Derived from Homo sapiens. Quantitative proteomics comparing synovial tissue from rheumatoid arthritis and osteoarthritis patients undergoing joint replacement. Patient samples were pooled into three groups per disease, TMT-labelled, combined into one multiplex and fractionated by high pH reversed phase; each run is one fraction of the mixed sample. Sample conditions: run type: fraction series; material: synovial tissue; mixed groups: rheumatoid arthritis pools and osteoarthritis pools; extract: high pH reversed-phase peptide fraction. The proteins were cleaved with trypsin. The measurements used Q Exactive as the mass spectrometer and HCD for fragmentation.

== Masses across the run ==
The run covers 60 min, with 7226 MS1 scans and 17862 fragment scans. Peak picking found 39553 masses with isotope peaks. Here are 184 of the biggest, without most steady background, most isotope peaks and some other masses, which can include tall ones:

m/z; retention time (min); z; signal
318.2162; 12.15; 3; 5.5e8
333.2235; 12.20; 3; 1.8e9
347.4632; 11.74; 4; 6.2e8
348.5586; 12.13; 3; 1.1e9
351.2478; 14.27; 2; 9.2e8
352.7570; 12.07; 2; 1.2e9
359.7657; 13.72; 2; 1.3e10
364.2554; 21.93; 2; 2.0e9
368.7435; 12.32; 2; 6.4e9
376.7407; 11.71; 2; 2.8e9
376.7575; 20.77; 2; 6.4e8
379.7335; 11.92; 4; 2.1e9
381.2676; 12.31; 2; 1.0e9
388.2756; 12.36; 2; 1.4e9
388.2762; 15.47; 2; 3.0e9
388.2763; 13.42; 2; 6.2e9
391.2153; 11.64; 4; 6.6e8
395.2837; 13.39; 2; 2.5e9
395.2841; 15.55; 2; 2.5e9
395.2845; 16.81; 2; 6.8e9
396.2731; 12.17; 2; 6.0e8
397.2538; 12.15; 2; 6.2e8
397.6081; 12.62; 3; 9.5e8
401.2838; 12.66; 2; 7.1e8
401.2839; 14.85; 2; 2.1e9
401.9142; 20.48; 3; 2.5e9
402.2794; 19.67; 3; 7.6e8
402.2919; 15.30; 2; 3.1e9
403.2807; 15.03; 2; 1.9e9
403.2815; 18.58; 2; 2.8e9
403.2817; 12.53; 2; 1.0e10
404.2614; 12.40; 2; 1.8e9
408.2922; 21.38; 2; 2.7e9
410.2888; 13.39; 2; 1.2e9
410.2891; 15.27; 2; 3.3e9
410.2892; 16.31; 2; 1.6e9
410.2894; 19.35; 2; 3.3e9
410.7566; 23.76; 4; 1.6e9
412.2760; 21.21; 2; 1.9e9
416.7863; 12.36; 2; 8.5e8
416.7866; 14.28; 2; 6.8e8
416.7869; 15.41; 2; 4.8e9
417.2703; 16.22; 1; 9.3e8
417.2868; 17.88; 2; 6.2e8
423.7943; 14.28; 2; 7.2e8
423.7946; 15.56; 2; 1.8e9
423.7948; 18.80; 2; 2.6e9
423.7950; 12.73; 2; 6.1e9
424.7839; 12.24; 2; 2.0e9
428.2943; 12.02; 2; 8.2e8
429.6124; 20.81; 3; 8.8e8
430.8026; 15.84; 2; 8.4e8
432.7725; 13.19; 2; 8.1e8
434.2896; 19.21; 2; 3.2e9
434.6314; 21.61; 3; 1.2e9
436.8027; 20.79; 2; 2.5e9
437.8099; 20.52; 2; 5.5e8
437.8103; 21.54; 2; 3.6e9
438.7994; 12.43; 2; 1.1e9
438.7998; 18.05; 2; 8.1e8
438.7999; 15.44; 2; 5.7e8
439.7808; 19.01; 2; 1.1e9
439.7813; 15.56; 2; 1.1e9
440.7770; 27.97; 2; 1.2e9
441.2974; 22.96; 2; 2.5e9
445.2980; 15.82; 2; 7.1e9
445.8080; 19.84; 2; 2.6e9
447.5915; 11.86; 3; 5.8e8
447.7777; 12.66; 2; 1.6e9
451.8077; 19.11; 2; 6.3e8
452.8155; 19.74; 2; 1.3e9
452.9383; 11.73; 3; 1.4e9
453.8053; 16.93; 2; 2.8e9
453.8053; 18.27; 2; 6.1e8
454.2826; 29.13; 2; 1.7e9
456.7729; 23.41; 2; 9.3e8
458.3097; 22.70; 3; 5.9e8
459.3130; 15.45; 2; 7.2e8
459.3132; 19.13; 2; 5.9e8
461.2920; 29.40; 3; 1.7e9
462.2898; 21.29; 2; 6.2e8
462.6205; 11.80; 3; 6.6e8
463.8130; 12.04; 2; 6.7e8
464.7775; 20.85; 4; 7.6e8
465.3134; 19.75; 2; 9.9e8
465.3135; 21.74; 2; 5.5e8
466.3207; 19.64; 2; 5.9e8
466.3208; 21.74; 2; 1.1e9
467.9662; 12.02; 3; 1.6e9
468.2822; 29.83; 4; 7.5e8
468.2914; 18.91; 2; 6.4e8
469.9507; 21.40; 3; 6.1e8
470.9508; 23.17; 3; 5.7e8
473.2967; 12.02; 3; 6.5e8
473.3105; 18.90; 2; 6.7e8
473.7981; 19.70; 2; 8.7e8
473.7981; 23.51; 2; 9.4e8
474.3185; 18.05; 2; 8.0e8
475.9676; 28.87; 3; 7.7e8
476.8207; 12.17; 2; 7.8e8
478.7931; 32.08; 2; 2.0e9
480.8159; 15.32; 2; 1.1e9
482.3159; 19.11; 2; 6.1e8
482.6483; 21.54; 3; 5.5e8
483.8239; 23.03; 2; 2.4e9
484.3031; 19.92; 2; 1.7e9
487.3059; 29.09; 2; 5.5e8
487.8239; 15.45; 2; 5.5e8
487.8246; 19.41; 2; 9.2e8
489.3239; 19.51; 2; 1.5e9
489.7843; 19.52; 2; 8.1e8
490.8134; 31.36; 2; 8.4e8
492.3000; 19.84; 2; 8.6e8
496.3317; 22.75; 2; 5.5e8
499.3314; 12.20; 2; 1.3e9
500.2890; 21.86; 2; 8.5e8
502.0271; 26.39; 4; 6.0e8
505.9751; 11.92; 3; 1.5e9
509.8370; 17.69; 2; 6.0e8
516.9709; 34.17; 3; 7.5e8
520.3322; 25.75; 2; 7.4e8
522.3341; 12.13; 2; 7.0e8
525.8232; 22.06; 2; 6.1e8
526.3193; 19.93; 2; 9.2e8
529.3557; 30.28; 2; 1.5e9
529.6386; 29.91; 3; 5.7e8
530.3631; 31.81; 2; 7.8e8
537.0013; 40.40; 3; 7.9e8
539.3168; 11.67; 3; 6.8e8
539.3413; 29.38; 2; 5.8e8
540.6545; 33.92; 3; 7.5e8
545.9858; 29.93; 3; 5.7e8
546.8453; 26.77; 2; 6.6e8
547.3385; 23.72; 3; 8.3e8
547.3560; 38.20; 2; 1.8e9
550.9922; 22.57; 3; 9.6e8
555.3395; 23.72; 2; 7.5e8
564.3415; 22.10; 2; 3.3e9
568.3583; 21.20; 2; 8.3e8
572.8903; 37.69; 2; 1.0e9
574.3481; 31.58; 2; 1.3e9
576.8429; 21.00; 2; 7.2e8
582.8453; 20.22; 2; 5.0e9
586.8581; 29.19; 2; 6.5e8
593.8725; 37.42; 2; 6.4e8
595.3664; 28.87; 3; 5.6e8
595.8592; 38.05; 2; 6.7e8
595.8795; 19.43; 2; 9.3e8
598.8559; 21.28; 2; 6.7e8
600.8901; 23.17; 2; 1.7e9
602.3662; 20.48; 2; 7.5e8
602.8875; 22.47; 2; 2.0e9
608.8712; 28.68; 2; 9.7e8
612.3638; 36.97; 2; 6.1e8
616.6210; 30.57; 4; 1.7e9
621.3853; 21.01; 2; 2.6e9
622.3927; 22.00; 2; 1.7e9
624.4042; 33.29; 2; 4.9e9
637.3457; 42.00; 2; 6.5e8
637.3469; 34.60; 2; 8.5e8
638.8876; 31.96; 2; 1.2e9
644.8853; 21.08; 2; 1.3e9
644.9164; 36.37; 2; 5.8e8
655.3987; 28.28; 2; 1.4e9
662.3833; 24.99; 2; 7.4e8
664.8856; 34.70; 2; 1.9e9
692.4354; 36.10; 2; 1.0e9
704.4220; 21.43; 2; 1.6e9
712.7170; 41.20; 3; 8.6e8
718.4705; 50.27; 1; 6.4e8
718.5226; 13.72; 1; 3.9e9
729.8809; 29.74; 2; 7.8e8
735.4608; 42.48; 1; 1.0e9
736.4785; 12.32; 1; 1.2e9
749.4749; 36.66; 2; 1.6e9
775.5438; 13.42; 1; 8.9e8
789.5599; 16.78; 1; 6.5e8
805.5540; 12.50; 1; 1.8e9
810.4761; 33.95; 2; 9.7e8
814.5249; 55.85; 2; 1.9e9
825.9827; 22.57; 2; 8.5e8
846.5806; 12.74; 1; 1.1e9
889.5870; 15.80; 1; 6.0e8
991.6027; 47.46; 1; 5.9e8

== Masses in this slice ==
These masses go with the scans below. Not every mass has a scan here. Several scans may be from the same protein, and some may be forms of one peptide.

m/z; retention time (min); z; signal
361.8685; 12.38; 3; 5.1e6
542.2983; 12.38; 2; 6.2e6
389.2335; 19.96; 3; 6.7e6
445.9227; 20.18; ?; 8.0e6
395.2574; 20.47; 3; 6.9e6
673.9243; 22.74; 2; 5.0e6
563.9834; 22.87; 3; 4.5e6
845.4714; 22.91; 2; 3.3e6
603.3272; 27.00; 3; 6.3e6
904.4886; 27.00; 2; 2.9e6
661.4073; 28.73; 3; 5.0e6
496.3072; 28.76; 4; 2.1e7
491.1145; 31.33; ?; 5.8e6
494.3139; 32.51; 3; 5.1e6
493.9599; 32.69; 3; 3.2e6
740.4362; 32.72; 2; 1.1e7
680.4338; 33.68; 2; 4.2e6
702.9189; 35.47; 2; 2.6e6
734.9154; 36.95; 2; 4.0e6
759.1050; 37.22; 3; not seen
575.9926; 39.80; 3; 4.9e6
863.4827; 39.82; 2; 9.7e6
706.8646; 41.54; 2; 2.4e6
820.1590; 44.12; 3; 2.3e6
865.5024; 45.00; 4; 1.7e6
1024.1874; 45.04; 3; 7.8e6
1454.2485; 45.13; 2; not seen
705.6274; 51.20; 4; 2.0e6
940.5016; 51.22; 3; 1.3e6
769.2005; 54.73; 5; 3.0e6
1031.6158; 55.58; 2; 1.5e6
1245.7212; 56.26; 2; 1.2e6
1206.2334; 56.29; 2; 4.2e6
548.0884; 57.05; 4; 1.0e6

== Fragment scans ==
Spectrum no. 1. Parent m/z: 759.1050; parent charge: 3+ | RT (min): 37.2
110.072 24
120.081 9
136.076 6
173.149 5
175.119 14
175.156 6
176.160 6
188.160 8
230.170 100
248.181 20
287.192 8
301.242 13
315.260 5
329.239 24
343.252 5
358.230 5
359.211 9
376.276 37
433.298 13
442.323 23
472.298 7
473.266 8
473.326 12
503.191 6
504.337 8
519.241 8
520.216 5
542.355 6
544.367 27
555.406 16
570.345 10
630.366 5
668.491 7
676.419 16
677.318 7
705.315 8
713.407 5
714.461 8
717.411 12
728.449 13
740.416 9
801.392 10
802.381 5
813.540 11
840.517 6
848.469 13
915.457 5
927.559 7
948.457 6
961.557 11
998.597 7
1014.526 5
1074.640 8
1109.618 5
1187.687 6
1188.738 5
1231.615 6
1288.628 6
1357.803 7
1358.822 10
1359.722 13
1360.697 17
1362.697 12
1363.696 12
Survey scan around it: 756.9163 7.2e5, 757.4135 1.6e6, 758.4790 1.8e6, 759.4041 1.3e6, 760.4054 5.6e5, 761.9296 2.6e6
Peak assignments: nothing assigned
ID: no confident match

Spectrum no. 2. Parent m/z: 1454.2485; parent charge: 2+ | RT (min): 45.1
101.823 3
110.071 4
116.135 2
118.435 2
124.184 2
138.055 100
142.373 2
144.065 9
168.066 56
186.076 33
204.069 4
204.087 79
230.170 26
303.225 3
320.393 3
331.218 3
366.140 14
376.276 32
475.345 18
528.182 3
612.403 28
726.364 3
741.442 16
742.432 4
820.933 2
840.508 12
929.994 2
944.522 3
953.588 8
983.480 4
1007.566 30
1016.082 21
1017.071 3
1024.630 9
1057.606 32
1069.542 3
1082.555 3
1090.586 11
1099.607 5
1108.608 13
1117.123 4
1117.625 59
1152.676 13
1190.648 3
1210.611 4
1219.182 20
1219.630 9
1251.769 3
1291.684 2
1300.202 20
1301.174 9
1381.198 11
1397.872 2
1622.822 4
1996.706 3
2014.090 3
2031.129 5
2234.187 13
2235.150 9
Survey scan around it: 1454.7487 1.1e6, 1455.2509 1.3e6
Peak assignments: y1 +K[TMT6plex] = 376.276, y2 +V = 475.345, y3 +H = 612.403, y4 +E = 741.442, y5 +V = 840.508, y6 +L = 953.588, y7 +A = 1024.630, y8 +Q = 1152.676, y9 +V = 1251.769, b1 +[TMT6plex]-T = 331.218, a1 = 303.225, ox HexNAc fragment = 138.055, ox HexNAc fragment = 144.065, ox HexNAc-2H2O = 168.066, ox HexNAc-H2O = 186.076, ox HexNAc = 204.087, ox HexHexNAc = 366.140, ox Hex2HexNAc = 528.182, Y0++ = 1016.082, Y1++ = 1117.625, Y1+Fuc++ = 1190.648, Y2++ = 1219.182, Y3++ = 1300.202, Y4++ = 1381.198, Y0 = 2031.129, H immonium = 110.071, whole tag = 230.170
ID: [TMT6plex]-TNSTFVQALVEHVK[TMT6plex] with an N-glycan of about 876 Da, composition not settled (90%)
From: Prosaposin (PSAP, P07602)

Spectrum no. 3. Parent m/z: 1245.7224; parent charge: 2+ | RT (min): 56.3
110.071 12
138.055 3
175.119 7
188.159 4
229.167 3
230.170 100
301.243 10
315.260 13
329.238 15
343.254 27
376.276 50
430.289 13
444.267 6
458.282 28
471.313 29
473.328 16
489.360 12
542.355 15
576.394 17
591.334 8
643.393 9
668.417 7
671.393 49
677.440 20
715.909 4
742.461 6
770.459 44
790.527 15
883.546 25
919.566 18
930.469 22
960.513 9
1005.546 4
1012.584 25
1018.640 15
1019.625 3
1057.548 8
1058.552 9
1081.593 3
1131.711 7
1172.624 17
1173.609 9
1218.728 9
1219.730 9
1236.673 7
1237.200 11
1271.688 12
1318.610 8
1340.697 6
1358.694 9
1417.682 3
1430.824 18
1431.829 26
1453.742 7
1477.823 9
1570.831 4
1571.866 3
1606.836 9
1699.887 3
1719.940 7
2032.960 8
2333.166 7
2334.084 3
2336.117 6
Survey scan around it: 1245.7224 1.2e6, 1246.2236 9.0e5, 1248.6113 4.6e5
Peak assignments: y1 +K[TMT6plex] = 376.276, y2 +L = 489.360, y3 +S = 576.394, y4 +T = 677.440, y5 +L = 790.527, y6 +E = 919.566, y7 +V = 1018.640, y8 +L = 1131.711, b1 +[TMT6plex]-L = 343.254, b2 +Q = 471.313, b3 +A = 542.355, b4 +E = 671.393, b5 +V = 770.459, b6 +L = 883.546, b7 +E = 1012.584, b8 +C[Carbamidomethyl] = 1172.624, b9 +V = 1271.688, b13 = 1699.887, b10-H2O = 1340.697, a1 = 315.260, a5 = 742.461, whole tag = 230.170
ID: [TMT6plex]-LQAEVLEC[Carbamidomethyl]VSLVELTSLK[TMT6plex] as its M+1 isotope (99%)
From: Adenine phosphoribosyltransferase (APRT, P07741)

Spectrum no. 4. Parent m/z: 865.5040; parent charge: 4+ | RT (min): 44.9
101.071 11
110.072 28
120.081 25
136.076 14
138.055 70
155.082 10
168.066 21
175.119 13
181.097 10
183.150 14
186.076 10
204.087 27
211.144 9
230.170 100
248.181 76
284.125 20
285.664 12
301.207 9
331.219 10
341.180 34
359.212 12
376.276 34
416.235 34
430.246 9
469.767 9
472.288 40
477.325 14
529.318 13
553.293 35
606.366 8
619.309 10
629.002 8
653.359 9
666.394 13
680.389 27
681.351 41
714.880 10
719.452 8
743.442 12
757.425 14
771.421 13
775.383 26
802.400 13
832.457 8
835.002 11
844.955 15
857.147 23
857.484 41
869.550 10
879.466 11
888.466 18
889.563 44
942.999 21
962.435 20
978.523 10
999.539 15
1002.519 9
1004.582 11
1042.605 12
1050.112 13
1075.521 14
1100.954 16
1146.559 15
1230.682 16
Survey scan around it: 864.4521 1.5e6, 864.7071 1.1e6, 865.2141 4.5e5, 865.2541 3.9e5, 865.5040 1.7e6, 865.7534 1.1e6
Peak assignments: y1 +K[TMT6plex] = 376.276, y2 +T = 477.325, y3 +E = 606.366, y4 +L = 719.452, y6 +GL = 889.563, y7 +N[Deamidated] = 1004.582, y9 +PE = 1230.682, y15++ = 1050.112, b1 +[TMT6plex]-E = 359.212, b2 +A = 430.246, b3 +V = 529.318, b5 +MD = 775.383, b6 +I = 888.466, b7 +N = 1002.519, b8++ +K[TMT6plex] = 680.389, b10++ +PG = 757.425, b14+++ = 743.442, b17+++ +PEN[Deamidated] = 857.147, a1 = 331.219, internal-PGPLFK[TMT6plex] = 869.550, F immonium = 120.081, whole tag = 230.170, b17+++ iso1 = 857.484
ID: [TMT6plex]-EAVMDINK[TMT6plex]PGPLFK[TMT6plex]PEN[Deamidated]GLLETK[TMT6plex] as its M+1 isotope (90%)
From: Vitamin K-dependent protein S (PROS1, P07225)

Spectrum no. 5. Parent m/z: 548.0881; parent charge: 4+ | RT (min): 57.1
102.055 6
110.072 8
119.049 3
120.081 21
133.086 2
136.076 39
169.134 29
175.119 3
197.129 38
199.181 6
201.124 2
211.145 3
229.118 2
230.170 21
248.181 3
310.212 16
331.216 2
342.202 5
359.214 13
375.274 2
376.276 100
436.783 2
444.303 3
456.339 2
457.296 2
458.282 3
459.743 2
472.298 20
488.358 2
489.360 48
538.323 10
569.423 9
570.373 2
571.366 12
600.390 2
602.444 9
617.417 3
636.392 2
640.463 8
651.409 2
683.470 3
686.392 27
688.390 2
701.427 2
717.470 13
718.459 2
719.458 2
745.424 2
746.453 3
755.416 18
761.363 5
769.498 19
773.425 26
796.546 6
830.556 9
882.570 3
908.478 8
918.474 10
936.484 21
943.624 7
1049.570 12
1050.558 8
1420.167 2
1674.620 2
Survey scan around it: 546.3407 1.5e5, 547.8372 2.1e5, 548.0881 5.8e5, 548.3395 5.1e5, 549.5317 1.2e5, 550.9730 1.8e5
Peak assignments: y1 +K[TMT6plex] = 376.276, y2 +I = 489.360, y3 +I = 602.444, y4 +D = 717.470, y5 +L = 830.556, y14++++ = 458.282, b1 +[TMT6plex]-E = 359.214, b2 +I = 472.298, b3 +V = 571.366, b4 +D = 686.392, b5 +S = 773.425, b6 +Y = 936.484, b7 +L = 1049.570, b5-H2O = 755.416, b6-H2O = 918.474, a1 = 331.216, a2 = 444.303, a5 = 745.424, internal-PV-CO = 169.134, internal-PV = 197.129, internal-LD-CO = 201.124, internal-LP = 211.145, internal-LD = 229.118, internal-LPV = 310.212, internal-ILD = 342.202, internal-PVILD = 538.323, internal-PVILDI = 651.409, E immonium = 102.055, Y immonium = 136.076, whole tag = 230.170
ID: [TMT6plex]-EIVDSYLPVILDIIK[TMT6plex] as its M+1 isotope (99%)
From: Prosaposin (PSAP, P07602)

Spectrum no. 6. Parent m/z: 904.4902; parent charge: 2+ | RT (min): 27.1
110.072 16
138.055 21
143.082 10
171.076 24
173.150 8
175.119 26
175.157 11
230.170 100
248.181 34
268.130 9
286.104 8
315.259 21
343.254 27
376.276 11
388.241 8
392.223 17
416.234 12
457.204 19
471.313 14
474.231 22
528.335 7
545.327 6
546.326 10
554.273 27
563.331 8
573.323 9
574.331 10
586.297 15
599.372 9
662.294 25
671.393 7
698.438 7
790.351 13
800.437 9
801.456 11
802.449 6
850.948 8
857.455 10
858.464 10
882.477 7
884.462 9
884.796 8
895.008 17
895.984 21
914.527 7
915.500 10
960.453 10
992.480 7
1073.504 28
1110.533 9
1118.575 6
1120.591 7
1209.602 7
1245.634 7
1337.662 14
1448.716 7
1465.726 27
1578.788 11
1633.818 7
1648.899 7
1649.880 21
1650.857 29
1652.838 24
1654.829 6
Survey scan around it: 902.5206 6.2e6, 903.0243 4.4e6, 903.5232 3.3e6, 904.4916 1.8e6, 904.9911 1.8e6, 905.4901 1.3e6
Peak assignments: y1 +R = 175.119, y5 = 563.331, y11 = 1110.533, y12 +V = 1209.602, y14 +GA = 1337.662, y15 +Q = 1465.726, b1 +[TMT6plex]-L = 343.254, b2 +Q = 471.313, b3 +G = 528.335, b4 +A = 599.372, b5 +V = 698.438, b6 +C[Carbamidomethyl] = 858.464, b7 +G = 915.500, b11 = 1245.634, a1 = 315.259, precursor-NH3++ = 895.984, whole tag = 230.170
ID: [TMT6plex]-LQGAVC[Carbamidomethyl]GVSSGPPPPR (99%)
From: C-type mannose receptor 2 (MRC2, Q9UBG0)

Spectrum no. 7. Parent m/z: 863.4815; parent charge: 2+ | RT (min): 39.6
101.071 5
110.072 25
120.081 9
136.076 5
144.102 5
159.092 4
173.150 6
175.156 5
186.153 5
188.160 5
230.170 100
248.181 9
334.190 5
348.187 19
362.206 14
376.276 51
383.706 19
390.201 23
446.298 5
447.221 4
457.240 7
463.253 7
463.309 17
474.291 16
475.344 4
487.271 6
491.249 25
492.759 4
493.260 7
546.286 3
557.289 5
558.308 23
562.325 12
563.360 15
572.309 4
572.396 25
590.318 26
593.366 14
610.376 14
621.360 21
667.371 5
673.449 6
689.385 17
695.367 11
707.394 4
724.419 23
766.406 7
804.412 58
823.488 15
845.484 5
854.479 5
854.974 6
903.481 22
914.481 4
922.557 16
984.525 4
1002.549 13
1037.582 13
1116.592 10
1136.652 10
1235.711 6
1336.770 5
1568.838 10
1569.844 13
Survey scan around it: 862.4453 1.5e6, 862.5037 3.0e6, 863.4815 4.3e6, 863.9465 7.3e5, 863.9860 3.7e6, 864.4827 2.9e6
Peak assignments: y1 +K[TMT6plex] = 376.276, y2 +S = 463.309, y3 +F = 610.376, y4 +N = 724.419, y5 +V = 823.488, y6 +V = 922.557, y7 +D = 1037.582, y8 +V = 1136.652, y9 +V = 1235.711, y10 +T = 1336.770, b1 +[TMT6plex]-C[Carbamidomethyl] = 390.201, b2 +T = 491.249, b3 +V = 590.318, b4 +V = 689.385, b5 +D = 804.412, b6 +V = 903.481, b7 +V = 1002.549, b8 +N = 1116.592, y4-NH3 = 707.394, b3-H2O = 572.309, a1 = 362.206, a2 = 463.253, a3 = 562.325, precursor-H2O++ = 854.479, precursor-NH3++ = 854.974, F immonium = 120.081, whole tag = 230.170
ID: [TMT6plex]-C[Carbamidomethyl]TVVDVVNFSK[TMT6plex] (99%)
From: Fibromodulin (FMOD, Q06828)

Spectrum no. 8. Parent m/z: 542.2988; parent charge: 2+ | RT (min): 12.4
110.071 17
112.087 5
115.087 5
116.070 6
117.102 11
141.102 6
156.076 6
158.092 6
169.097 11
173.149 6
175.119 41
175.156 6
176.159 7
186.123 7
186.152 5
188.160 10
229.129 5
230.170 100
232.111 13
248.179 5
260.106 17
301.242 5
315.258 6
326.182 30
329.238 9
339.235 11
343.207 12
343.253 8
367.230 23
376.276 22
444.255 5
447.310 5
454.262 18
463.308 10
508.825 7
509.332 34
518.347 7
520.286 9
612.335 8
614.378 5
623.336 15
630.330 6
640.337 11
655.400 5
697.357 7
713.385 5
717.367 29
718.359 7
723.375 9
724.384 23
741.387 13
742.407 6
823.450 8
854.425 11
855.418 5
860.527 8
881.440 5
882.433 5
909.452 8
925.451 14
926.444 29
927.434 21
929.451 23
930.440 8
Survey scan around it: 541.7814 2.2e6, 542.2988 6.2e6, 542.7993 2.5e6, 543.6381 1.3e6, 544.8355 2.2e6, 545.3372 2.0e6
Peak assignments: y1 +R = 175.119, y3 +PA = 343.207, y4 +T = 444.255, y5 +W = 630.330, y6 +S = 717.367, b1 +[TMT6plex]-H = 367.230, b2 +S = 454.262, b3 +W = 640.337, b4 +T = 741.387, y1-NH3 = 158.092, y2-NH3 = 229.129, y3-NH3 = 326.182, b4-H2O = 723.375, a1 = 339.235, a3 = 612.335, H immonium = 110.071, R-NH3 immonium = 112.087, whole tag = 230.170
ID: [TMT6plex]-HSWTPAR (98%)
From: Immunoglobulin lambda variable 7-43 (IGLV7-43, P04211) (or a close relative)

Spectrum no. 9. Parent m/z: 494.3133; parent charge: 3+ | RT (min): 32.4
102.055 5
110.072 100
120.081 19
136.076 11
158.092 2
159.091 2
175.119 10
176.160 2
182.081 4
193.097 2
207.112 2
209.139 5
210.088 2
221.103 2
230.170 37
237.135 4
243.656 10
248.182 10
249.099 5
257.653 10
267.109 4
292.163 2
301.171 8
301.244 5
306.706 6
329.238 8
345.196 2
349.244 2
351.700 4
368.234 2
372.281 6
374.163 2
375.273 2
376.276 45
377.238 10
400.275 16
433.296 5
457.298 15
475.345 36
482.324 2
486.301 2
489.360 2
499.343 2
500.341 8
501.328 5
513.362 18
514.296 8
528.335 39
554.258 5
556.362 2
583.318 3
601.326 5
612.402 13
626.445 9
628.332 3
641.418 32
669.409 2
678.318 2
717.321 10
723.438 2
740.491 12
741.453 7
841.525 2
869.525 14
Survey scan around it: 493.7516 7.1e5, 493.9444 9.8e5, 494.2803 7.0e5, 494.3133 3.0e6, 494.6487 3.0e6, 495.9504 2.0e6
Peak assignments: y1 +K[TMT6plex] = 376.276, y2 +V = 475.345, y3 +H = 612.402, y3++ = 306.706, y4 +E = 741.453, b1 +[TMT6plex]-V = 329.238, b2 +Q = 457.298, b3 +A = 528.335, b4 +L = 641.418, b5 +V = 740.491, b6 +E = 869.525, y4-H2O = 723.438, a1 = 301.244, a3 = 500.341, internal-HV-CO = 209.139, internal-HV = 237.135, internal-EH-H2O = 249.099, internal-EH = 267.109, E immonium = 102.055, H immonium = 110.072, whole tag = 230.170
ID: [TMT6plex]-VQALVEHVK[TMT6plex] (99%)
From: Prosaposin (PSAP, P07602)

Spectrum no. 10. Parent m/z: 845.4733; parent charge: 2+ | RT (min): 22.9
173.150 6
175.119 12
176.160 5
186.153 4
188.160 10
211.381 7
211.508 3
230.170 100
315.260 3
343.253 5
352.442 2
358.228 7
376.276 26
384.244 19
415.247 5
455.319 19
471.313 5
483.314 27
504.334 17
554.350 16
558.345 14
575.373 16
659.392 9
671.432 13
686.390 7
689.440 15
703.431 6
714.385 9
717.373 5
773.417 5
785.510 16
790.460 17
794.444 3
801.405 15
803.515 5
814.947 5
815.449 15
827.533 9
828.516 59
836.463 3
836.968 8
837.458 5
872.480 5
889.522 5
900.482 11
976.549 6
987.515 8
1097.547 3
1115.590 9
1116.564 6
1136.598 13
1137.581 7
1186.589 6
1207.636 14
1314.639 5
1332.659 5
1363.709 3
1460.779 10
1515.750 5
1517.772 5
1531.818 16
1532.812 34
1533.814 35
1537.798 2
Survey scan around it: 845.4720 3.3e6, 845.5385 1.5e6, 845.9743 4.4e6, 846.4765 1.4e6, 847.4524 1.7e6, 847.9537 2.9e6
Peak assignments: y1 +K[TMT6plex] = 376.276, y2 +Q = 504.334, y3 +A = 575.373, y4 +Q = 703.431, y5 +S = 790.460, y6 +V = 889.522, y7 +S = 976.549, y8 +C[Carbamidomethyl] = 1136.598, y9 +A = 1207.636, y11 +GV = 1363.709, b2 +[TMT6plex]-PG = 384.244, b3 +V = 483.314, b4 +A = 554.350, b5 +C[Carbamidomethyl] = 714.385, b6 +S = 801.405, b7 +V = 900.482, b8 +S = 987.515, b9 +Q = 1115.590, b10 +A = 1186.589, y3-NH3 = 558.345, y4-NH3 = 686.390, b9-H2O = 1097.547, a3 = 455.319, a6 = 773.417, a7 = 872.480, precursor-H2O++ = 836.463, precursor-NH3++ = 836.968, whole tag = 230.170
ID: [TMT6plex]-PGVAC[Carbamidomethyl]SVSQAQK[TMT6plex] (99%)
From: Large ribosomal subunit protein uL6 (RPL9, P32969)

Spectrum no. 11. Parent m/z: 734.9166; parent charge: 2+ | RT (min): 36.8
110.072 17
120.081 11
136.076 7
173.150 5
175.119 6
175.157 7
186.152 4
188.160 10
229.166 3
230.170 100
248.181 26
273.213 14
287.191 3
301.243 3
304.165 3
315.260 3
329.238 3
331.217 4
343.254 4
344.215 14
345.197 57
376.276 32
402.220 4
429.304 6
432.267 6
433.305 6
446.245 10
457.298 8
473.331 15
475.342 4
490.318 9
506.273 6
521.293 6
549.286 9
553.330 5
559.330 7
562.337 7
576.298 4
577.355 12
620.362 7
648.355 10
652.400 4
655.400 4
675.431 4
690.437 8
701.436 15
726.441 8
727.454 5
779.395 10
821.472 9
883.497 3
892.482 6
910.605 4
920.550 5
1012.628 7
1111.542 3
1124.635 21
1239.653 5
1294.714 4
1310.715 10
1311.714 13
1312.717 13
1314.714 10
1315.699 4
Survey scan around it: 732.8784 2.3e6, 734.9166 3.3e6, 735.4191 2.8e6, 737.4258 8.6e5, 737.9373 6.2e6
Peak assignments: y1 +K[TMT6plex] = 376.276, y2 +N = 490.318, y3 +S = 577.355, y4 +L = 690.437, y5 +M = 821.472, y6 +V = 920.550, y8 +GF = 1124.635, b1 +[TMT6plex]-N[Deamidated] = 345.197, b2 +G = 402.220, b3 +F = 549.286, b4 +V = 648.355, b5 +M = 779.395, b6 +L = 892.482, a3 = 521.293, a4 = 620.362, internal-GFV = 304.165, F immonium = 120.081, whole tag = 230.170
ID: [TMT6plex]-N[Deamidated]GFVMLSNK[TMT6plex] (99%)
From: Vitamin K-dependent protein S (PROS1, P07225)

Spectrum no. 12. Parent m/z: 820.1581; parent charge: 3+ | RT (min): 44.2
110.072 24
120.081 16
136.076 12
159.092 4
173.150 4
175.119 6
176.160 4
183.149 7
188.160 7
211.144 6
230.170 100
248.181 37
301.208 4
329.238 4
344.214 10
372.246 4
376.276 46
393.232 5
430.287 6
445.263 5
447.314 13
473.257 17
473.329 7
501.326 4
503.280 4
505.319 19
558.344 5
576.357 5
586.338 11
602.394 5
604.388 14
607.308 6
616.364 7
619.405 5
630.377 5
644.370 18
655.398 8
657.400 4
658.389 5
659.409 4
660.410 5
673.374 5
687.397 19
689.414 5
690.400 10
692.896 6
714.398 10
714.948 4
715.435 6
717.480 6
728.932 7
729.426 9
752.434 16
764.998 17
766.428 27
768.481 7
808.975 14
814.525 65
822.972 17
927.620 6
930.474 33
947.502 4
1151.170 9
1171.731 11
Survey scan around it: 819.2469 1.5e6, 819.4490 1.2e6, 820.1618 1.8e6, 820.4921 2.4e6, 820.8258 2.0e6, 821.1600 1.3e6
Peak assignments: y1 +K[TMT6plex] = 376.276, y2 +E = 505.319, y3 +V = 604.388, y5 +PL = 814.525, y8 +PFI = 1171.731, y9++ +K[TMT6plex] = 764.998, b1 +[TMT6plex]-N = 344.214, b2 +E = 473.257, b3 +L = 586.338, b4 +Q = 714.398, b6 +TD = 930.474, b7++ +K[TMT6plex] = 644.370, b8++ +P = 692.896, b9++ +F = 766.428, b10++ +I = 822.972, a2 = 445.263, a3 = 558.344, internal-IP-CO = 183.149, internal-IP = 211.144, F immonium = 120.081, whole tag = 230.170
ID: [TMT6plex]-NELQTDK[TMT6plex]PFIPLVEK[TMT6plex] (99%)
From: Damage-control phosphatase ARMT1 (ARMT1, Q9H993)

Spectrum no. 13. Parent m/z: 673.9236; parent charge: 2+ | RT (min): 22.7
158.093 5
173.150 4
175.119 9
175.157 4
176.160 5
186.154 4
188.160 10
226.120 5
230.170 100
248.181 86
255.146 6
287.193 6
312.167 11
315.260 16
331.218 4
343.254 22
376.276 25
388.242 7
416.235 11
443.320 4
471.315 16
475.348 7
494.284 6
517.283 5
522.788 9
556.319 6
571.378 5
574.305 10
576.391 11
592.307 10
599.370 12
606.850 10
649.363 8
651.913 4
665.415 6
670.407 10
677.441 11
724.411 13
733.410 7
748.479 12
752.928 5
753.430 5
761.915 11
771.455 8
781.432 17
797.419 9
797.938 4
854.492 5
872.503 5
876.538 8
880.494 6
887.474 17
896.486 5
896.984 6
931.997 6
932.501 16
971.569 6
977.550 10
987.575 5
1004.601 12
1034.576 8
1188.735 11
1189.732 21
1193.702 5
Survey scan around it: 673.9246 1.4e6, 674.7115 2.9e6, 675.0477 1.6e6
Peak assignments: y1 +K[TMT6plex] = 376.276, y2 +V = 475.348, y3 +T = 576.391, y4 +T = 677.441, y5 +A = 748.479, y6 +Q = 876.538, y7 +Q = 1004.601, b1 +[TMT6plex]-I = 343.254, b2 +Q = 471.315, b3 +Q = 599.370, b4 +A = 670.407, b5 +T = 771.455, b6 +T = 872.503, b7 +V = 971.569, y7-NH3 = 987.575, y7-NH3++ = 494.284, b6-H2O = 854.492, a1 = 315.260, a2 = 443.320, a3 = 571.378, precursor-NH3++ = 665.415, whole tag = 230.170
ID: [TMT6plex]-IQQATTVK[TMT6plex] (99%)
From: Large ribosomal subunit protein uL6 (RPL9, P32969)

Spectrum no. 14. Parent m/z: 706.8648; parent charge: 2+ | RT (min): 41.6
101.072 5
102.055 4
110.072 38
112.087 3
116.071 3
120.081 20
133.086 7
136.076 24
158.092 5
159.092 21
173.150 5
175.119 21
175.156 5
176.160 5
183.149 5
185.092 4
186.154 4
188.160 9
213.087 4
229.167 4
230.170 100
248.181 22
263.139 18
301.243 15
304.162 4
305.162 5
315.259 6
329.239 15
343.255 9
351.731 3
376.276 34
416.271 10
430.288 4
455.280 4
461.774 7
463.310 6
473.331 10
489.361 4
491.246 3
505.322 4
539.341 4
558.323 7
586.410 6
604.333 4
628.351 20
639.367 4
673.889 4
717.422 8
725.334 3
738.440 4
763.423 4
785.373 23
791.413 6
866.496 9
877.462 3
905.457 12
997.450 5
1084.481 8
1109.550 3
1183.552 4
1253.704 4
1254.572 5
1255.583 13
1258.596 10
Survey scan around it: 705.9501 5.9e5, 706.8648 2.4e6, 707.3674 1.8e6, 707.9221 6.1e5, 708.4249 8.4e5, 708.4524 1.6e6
Peak assignments: y1 +R = 175.119, y5 = 785.373, y7 +PD = 997.450, y8 +S = 1084.481, b1 +[TMT6plex]-V = 329.239, b2 +S = 416.271, b4 +PD = 628.351, b5 +Y = 791.413, b6 +N = 905.457, y1-NH3 = 158.092, y2-NH3 = 305.162, y3-NH3 = 491.246, a1 = 301.243, a5 = 763.423, a6 = 877.462, R-NH3 immonium = 112.087, F immonium = 120.081, Y immonium = 136.076, W immonium = 159.092, whole tag = 230.170
ID: [TMT6plex]-VSPDYNWFR (99%)
From: Maspardin (SPG21, Q9NZD8)

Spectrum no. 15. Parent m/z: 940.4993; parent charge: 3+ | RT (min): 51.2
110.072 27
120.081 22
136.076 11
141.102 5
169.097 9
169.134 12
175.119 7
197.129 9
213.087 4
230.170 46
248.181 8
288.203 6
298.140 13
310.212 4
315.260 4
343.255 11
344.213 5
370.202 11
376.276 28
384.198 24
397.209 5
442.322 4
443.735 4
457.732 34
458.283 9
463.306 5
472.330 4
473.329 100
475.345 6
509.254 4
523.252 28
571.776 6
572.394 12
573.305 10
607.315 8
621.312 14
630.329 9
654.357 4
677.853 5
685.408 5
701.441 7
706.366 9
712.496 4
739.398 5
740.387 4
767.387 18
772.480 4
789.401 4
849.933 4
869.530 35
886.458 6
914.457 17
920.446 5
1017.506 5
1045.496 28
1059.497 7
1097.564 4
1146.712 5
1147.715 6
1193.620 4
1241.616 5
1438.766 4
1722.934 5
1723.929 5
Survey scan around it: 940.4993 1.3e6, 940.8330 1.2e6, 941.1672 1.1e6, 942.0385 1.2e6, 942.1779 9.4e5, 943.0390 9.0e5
Peak assignments: y1 +K[TMT6plex] = 376.276, y2 +P = 473.329, y3 +V = 572.394, y4 +E = 701.441, y5 +A = 772.480, y6 +P = 869.530, b1 +[TMT6plex]-L = 343.255, b2 +N[Deamidated] = 458.283, b3 +D = 573.305, b4 +G = 630.329, b5 +H = 767.387, b5++ = 384.198, b6 +F = 914.457, b6++ = 457.732, b7 +M = 1045.496, b7++ = 523.252, b8++ +P = 571.776, b9 +V = 1241.616, b9++ = 621.312, b10++ +L = 677.853, b11++ +G = 706.366, b14-H2O++ = 849.933, a1 = 315.260, a5 = 739.398, a6 = 886.458, a7 = 1017.506, internal-AP-CO = 141.102, internal-AP = 169.097, internal-PV-CO = 169.134, internal-PV = 197.129, internal-PAE = 298.140, internal-PVL = 310.212, internal-PAEV = 397.209, H immonium = 110.072, F immonium = 120.081, Y immonium = 136.076, whole tag = 230.170
ID: [TMT6plex]-LN[Deamidated]DGHFMPVLGFGTYAPAEVPK[TMT6plex] (99%)
From: Aldo-keto reductase family 1 member C1 (AKR1C1, Q04828) (or a close relative)

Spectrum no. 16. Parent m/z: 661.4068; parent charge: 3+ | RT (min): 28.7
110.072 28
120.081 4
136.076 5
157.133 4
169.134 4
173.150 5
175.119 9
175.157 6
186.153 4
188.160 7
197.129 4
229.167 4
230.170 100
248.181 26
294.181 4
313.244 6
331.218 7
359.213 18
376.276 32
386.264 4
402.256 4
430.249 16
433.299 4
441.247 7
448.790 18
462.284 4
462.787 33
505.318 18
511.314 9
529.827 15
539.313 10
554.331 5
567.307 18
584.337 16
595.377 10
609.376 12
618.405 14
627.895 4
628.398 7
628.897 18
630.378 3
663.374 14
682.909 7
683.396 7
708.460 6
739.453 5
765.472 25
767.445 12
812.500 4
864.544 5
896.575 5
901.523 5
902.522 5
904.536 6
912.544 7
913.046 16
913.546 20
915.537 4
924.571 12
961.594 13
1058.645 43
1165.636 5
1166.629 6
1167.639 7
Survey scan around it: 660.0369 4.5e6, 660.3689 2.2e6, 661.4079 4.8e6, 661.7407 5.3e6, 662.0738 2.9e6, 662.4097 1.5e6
Peak assignments: y1 +K[TMT6plex] = 376.276, y2 +E = 505.318, y3 +I = 618.405, y4 +F = 765.472, y5 +V = 864.544, y6 +P = 961.594, y7 +P = 1058.645, y7++ = 529.827, y8++ +K[TMT6plex] = 708.460, y10++ +AH = 812.500, b1 +[TMT6plex]-E = 359.213, b2 +A = 430.249, b3 +H = 567.307, b4 +K[TMT6plex] = 924.571, b4++ = 462.787, b5++ +P = 511.314, b7++ +PV = 609.376, b8++ +F = 682.909, b9++ +I = 739.453, a1 = 331.218, a2 = 402.256, a3 = 539.313, a4 = 896.575, internal-PV-CO = 169.134, internal-PV = 197.129, internal-PPV = 294.181, internal-PPVF = 441.247, internal-PPVFI = 554.331, H immonium = 110.072, F immonium = 120.081, whole tag = 230.170
ID: [TMT6plex]-EAHK[TMT6plex]PPVFIEK[TMT6plex] (99%)
From: Palladin (PALLD, Q8WX93)

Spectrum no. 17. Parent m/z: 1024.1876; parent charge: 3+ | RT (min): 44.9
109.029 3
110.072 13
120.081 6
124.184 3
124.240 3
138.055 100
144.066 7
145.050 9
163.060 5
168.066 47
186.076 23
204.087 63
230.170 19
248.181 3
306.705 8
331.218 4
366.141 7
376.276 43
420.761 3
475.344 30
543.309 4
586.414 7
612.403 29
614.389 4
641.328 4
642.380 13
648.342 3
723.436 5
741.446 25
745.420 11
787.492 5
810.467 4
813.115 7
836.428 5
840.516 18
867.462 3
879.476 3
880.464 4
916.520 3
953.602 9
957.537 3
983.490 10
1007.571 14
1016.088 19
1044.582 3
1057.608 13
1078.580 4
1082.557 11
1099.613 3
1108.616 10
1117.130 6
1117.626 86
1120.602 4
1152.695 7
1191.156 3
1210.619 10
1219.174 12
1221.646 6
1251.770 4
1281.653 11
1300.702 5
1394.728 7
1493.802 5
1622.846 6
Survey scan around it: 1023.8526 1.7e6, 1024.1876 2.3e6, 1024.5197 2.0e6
Peak assignments: y1 +K[TMT6plex] = 376.276, y2 +V = 475.344, y3 +H = 612.403, y3++ = 306.705, y4 +E = 741.446, y5 +V = 840.516, y5++ = 420.761, y6 +L = 953.602, y8 +QA = 1152.695, y9 +V = 1251.770, b1 +[TMT6plex]-T = 331.218, b6 = 879.476, b8 +QA = 1078.580, y4-H2O = 723.436, ox HexNAc fragment = 138.055, ox HexNAc fragment = 144.066, ox HexNAc-2H2O = 168.066, ox HexNAc-H2O = 186.076, ox HexNAc = 204.087, ox HexHexNAc = 366.141, Y1+++ = 745.420, Y2+++ = 813.115, Y0++ = 1016.088, Y1++ = 1117.626, Y2++ = 1219.174, H immonium = 110.072, F immonium = 120.081, whole tag = 230.170
ID: [TMT6plex]-TN[Glycan:HexNAc2Hex3Fuc1]STFVQALVEHVK[TMT6plex] as its M+1 isotope (90%)
From: Prosaposin (PSAP, P07602)

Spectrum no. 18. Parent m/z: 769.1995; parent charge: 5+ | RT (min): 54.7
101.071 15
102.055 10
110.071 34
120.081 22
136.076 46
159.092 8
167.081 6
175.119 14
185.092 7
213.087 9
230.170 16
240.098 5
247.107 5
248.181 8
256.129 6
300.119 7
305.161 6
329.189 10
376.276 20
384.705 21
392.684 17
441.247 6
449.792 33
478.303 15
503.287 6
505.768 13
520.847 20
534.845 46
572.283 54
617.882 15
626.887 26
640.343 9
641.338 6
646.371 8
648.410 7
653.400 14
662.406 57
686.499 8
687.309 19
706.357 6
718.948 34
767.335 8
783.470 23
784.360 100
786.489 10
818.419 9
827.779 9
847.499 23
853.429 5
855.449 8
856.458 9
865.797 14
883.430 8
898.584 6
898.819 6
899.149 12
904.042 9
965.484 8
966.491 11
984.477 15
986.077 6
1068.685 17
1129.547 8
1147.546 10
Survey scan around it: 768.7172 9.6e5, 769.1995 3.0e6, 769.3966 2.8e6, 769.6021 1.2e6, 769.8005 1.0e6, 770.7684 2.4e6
Peak assignments: y1 +R = 175.119, y4 +SYF = 572.283, y5 +D = 687.309, y6 +P = 784.360, y6++ = 392.684, y7 +V = 883.430, y8 +T = 984.477, y9 +Y = 1147.546, b2 +[TMT6plex]-K[TMT6plex]V = 686.499, b4 +PD = 898.584, b4++ = 449.792, b5++ +G = 478.303, b6 +L = 1068.685, b6++ = 534.845, b8++ +PS = 626.887, b9++ +A = 662.406, b10++ +L = 718.948, b11++ +E = 783.470, b12++ +Q = 847.499, b13++ +L = 904.042, b18+++ = 827.779, b19+++ +N = 865.797, b20+++ +V = 898.819, y2-NH3 = 305.161, y6-NH3 = 767.335, b8-H2O++ = 617.882, b9-H2O++ = 653.400, internal-PS-H2O = 167.081, internal-PS = 185.092, internal-PD = 213.087, internal-PSA = 256.129, internal-PDS = 300.119, Q immonium = 101.071, E immonium = 102.055, H immonium = 110.071, F immonium = 120.081, Y immonium = 136.076, whole tag = 230.170, b20+++ iso1 = 899.149
ID: [TMT6plex]-K[TMT6plex]VPDGLPSALEQLYMEHNNVYTVPDSYFR as its M+1 isotope (90%); alternatively [TMT6plex]-K[TMT6plex]VPDGLPSALEQLYMEHN[Deamidated]NVYTVPDSYFR (5%); alternatively [TMT6plex]-K[TMT6plex]VPDGLPSALEQLYMEHNN[Deamidated]VYTVPDSYFR (5%)
Either deamidation, or the instrument picked a heavier isotope.
From: Fibromodulin (FMOD, Q06828)

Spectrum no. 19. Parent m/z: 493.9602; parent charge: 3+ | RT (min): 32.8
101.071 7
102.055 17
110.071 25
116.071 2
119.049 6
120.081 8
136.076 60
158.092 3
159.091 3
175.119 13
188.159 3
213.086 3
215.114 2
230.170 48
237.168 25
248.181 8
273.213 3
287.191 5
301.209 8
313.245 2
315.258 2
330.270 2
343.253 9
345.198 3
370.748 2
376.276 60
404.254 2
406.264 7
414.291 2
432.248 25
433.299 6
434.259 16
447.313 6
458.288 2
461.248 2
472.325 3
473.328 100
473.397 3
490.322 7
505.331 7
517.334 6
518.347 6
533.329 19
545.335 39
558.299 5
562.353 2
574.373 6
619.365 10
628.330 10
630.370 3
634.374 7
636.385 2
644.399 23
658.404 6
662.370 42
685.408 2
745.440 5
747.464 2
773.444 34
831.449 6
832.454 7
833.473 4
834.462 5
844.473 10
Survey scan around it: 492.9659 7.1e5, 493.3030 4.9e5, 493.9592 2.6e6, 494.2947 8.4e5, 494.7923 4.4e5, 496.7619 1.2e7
Peak assignments: y1 +K[TMT6plex] = 376.276, y2 +P = 473.328, y2++ = 237.168, y3 +Y = 636.385, b1 +[TMT6plex]-A = 301.209, b2 +M = 432.248, b3 +I = 545.335, b4 +V = 644.399, b5 +E = 773.444, b6 +A = 844.473, y3-NH3 = 619.365, a1 = 273.213, a2 = 404.254, a3 = 517.334, E immonium = 102.055, Y immonium = 136.076, whole tag = 230.170
ID: [TMT6plex]-AMIVEAYPK[TMT6plex] (99%)
From: Trifunctional enzyme subunit beta, mitochondrial (HADHB, P55084)

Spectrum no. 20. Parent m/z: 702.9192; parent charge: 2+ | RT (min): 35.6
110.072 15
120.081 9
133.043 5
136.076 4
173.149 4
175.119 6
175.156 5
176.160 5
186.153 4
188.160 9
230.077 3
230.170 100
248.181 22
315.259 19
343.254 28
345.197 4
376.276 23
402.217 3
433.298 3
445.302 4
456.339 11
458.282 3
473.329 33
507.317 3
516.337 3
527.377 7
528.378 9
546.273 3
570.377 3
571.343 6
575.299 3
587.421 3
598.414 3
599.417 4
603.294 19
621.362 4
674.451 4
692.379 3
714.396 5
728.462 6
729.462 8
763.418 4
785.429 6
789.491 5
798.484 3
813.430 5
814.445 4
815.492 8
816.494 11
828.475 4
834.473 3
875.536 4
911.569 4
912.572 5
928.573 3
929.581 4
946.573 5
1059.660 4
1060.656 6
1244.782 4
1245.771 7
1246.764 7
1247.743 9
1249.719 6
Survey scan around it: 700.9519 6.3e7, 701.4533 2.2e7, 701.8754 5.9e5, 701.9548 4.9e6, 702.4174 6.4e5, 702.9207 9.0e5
Peak assignments: y1 +K[TMT6plex] = 376.276, y2 +M = 507.317, y3 +N = 621.362, b1 +[TMT6plex]-I = 343.254, b2 +L = 456.339, b3 +N = 570.377, a1 = 315.259, whole tag = 230.170
ID: [TMT6plex]-ILNVDNMK[TMT6plex] (98%)
From: TBC1 domain family member 15 (TBC1D15, Q8TC07)

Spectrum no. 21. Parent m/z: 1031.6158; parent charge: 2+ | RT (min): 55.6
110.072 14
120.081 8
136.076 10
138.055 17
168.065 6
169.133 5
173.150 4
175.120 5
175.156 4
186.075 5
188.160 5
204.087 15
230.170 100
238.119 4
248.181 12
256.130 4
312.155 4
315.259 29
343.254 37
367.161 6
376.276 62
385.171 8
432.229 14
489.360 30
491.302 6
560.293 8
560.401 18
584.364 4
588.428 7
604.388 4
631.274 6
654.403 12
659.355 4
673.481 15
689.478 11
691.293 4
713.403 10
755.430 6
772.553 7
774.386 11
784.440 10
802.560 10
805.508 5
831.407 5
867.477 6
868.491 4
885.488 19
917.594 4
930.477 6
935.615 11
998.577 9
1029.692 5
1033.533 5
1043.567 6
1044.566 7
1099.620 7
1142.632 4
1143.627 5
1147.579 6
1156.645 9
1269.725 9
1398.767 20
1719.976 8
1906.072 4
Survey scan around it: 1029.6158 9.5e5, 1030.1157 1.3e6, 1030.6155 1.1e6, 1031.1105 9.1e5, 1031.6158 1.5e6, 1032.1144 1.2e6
Peak assignments: y1 +K[TMT6plex] = 376.276, y2 +L = 489.360, y3 +V = 588.428, y4 +T = 689.478, y5 +L = 802.560, y7 +NI = 1029.692, y13 = 1719.976, b1 +[TMT6plex]-I = 343.254, b4 +PVD = 654.403, b7 +TYN[Deamidated] = 1033.533, b8 +N = 1147.579, a1 = 315.259, internal-PVD = 312.155, internal-PVDTYN[Deamidated] = 691.293, Y immonium = 136.076, whole tag = 230.170
ID: [TMT6plex]-IPVDTYN[Deamidated]NILTVLK[TMT6plex] (95%)
From: Vacuolar protein sorting-associated protein 35 (VPS35, Q96QK1)

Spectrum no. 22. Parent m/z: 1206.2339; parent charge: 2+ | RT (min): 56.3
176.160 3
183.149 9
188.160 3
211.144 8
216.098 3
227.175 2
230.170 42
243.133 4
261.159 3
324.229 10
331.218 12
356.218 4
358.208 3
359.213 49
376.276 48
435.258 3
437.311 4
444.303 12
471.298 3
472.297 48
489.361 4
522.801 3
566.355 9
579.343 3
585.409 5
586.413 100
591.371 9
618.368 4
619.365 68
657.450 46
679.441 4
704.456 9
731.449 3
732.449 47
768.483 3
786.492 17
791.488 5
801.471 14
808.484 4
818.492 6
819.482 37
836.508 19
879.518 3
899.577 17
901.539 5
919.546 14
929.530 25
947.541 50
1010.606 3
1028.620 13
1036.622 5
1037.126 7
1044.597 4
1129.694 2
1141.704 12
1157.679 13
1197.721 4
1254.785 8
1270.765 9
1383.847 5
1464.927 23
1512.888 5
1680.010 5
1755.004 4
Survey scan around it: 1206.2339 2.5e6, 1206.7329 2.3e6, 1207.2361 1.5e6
Peak assignments: y1 +K[TMT6plex] = 376.276, y2 +L = 489.361, y3 +P = 586.413, y4 +A = 657.450, y5 +E = 786.492, y6 +L = 899.577, y7 +E = 1028.620, y8 +L = 1141.704, y9 +L = 1254.785, y11 +PI = 1464.927, y13 +SQ = 1680.010, b1 +[TMT6plex]-E = 359.213, b2 +I = 472.297, b3 +F = 619.365, b4 +L = 732.449, b5 +S = 819.482, b6 +Q = 947.541, b7 +P = 1044.597, b8 +I = 1157.679, b9 +L = 1270.765, b10 +L = 1383.847, b11 +E = 1512.888, b13 +LE = 1755.004, y5-H2O = 768.483, y7-H2O = 1010.606, b5-H2O = 801.471, b6-H2O = 929.530, a1 = 331.218, a2 = 444.303, a3 = 591.371, a4 = 704.456, a5 = 791.488, a6 = 919.546, precursor-NH3++ = 1197.721, internal-PI-CO = 183.149, internal-PI = 211.144, internal-SQ = 216.098, internal-IL = 227.175, internal-LE = 243.133, internal-IF = 261.159, internal-PIL = 324.229, internal-LLE = 356.218, internal-PILL = 437.311, internal-PILLE = 566.355, internal-PILLEL = 679.441, whole tag = 230.170
ID: [TMT6plex]-EIFLSQPILLELEAPLK[TMT6plex] (99%)
From: Serine/threonine-protein phosphatase PP1-alpha catalytic subunit (PPP1CA, P62136) (or a close relative)

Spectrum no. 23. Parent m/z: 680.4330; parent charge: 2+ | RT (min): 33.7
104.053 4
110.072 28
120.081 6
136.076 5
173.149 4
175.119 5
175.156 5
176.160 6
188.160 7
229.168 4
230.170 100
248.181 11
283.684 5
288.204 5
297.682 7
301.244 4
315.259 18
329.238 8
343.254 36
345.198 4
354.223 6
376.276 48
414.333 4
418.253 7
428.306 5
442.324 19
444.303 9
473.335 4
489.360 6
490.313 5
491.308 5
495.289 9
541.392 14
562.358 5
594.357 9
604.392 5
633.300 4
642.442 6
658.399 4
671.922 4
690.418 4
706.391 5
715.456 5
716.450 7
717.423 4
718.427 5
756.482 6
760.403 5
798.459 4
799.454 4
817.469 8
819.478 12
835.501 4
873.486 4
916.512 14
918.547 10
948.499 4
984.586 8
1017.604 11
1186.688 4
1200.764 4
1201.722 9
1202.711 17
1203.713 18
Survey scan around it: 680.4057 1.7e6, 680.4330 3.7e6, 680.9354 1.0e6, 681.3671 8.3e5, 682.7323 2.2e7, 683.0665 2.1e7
Peak assignments: y1 +K[TMT6plex] = 376.276, y2 +D = 491.308, y3 +L = 604.392, y4 +N = 718.427, y5 +T = 819.478, y6 +V = 918.547, b1 +[TMT6plex]-L = 343.254, b2 +V = 442.324, b3 +V = 541.392, b4 +T = 642.442, b5 +N = 756.482, b7 +LD = 984.586, a1 = 315.259, a2 = 414.333, precursor-NH3++ = 671.922, whole tag = 230.170
ID: [TMT6plex]-LVVTNLDK[TMT6plex] (99%)
From: Nck-associated protein 1 (NCKAP1, Q9Y2A7)

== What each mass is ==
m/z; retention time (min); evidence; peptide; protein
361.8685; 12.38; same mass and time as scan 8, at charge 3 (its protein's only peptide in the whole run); [TMT6plex]-HSWTPAR; IGLV7-43 (or a close relative) (rests on one peptide)
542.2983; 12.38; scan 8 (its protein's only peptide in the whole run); [TMT6plex]-HSWTPAR; IGLV7-43 (or a close relative) (rests on one peptide)
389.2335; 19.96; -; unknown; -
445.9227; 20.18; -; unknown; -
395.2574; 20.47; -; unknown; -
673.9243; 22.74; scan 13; [TMT6plex]-IQQATTVK[TMT6plex]; RPL9
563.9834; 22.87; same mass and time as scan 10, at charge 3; [TMT6plex]-PGVAC[Carbamidomethyl]SVSQAQK[TMT6plex]; RPL9
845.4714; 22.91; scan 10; [TMT6plex]-PGVAC[Carbamidomethyl]SVSQAQK[TMT6plex]; RPL9
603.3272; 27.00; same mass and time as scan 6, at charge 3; [TMT6plex]-LQGAVC[Carbamidomethyl]GVSSGPPPPR; MRC2
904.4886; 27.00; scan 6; [TMT6plex]-LQGAVC[Carbamidomethyl]GVSSGPPPPR; MRC2
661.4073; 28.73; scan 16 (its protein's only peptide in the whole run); [TMT6plex]-EAHK[TMT6plex]PPVFIEK[TMT6plex]; PALLD (rests on one peptide)
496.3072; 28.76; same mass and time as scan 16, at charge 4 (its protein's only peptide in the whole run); [TMT6plex]-EAHK[TMT6plex]PPVFIEK[TMT6plex]; PALLD (rests on one peptide)
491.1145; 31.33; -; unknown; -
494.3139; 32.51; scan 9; [TMT6plex]-VQALVEHVK[TMT6plex]; PSAP
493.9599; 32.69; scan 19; [TMT6plex]-AMIVEAYPK[TMT6plex]; HADHB
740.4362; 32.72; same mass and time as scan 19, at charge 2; [TMT6plex]-AMIVEAYPK[TMT6plex]; HADHB
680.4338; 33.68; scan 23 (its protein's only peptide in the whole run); [TMT6plex]-LVVTNLDK[TMT6plex]; NCKAP1 (rests on one peptide)
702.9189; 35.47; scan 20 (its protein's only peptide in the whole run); [TMT6plex]-ILNVDNMK[TMT6plex]; TBC1D15 (rests on one peptide)
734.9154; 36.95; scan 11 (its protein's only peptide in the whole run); [TMT6plex]-N[Deamidated]GFVMLSNK[TMT6plex]; PROS1 (rests on one peptide)
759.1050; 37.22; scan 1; unknown; -
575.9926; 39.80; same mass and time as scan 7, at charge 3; [TMT6plex]-C[Carbamidomethyl]TVVDVVNFSK[TMT6plex]; FMOD
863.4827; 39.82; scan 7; [TMT6plex]-C[Carbamidomethyl]TVVDVVNFSK[TMT6plex]; FMOD
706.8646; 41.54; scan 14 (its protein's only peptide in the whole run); [TMT6plex]-VSPDYNWFR; SPG21 (rests on one peptide)
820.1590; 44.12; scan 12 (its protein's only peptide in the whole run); [TMT6plex]-NELQTDK[TMT6plex]PFIPLVEK[TMT6plex]; ARMT1 (rests on one peptide)
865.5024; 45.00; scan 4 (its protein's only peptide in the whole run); [TMT6plex]-EAVMDINK[TMT6plex]PGPLFK[TMT6plex]PEN[Deamidated]GLLETK[TMT6plex] as its M+1 isotope; PROS1 (rests on one peptide)
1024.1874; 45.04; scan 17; [TMT6plex]-TN[Glycan:HexNAc2Hex3Fuc1]STFVQALVEHVK[TMT6plex] as its M+1 isotope; PSAP
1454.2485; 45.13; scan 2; [TMT6plex]-TNSTFVQALVEHVK[TMT6plex], glycosylated (about 876 Da of glycan, composition uncertain); PSAP
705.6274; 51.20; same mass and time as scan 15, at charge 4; [TMT6plex]-LN[Deamidated]DGHFMPVLGFGTYAPAEVPK[TMT6plex]; AKR1C1 (or a close relative)
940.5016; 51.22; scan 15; [TMT6plex]-LN[Deamidated]DGHFMPVLGFGTYAPAEVPK[TMT6plex]; AKR1C1 (or a close relative)
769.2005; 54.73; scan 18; [TMT6plex]-K[TMT6plex]VPDGLPSALEQLYMEHNNVYTVPDSYFR as its M+1 isotope; FMOD
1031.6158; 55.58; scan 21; [TMT6plex]-IPVDTYN[Deamidated]NILTVLK[TMT6plex]; VPS35
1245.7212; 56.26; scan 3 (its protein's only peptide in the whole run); [TMT6plex]-LQAEVLEC[Carbamidomethyl]VSLVELTSLK[TMT6plex] as its M+1 isotope; APRT (rests on one peptide)
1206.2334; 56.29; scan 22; [TMT6plex]-EIFLSQPILLELEAPLK[TMT6plex]; PPP1CA (or a close relative)
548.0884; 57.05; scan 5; [TMT6plex]-EIVDSYLPVILDIIK[TMT6plex] as its M+1 isotope; PSAP

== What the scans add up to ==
- Scans 2, 5, 9 and 17: 3 peptides of Prosaposin (PSAP, P07602). These scans cover residues 108-122 and 214-227 of its 524 residues.
- Scans 4 and 11: 2 peptides of Vitamin K-dependent protein S (PROS1, P07225). These scans cover residues 188-196 and 402-424 of its 676 residues.
- Scans 7 and 18: 2 peptides of Fibromodulin (FMOD, Q06828). These scans cover residues 237-265 and 334-344 of its 376 residues.
- Scans 10 and 13: 2 peptides of Large ribosomal subunit protein uL6 (RPL9, P32969). These scans cover residues 130-141 and 161-168 of its 192 residues.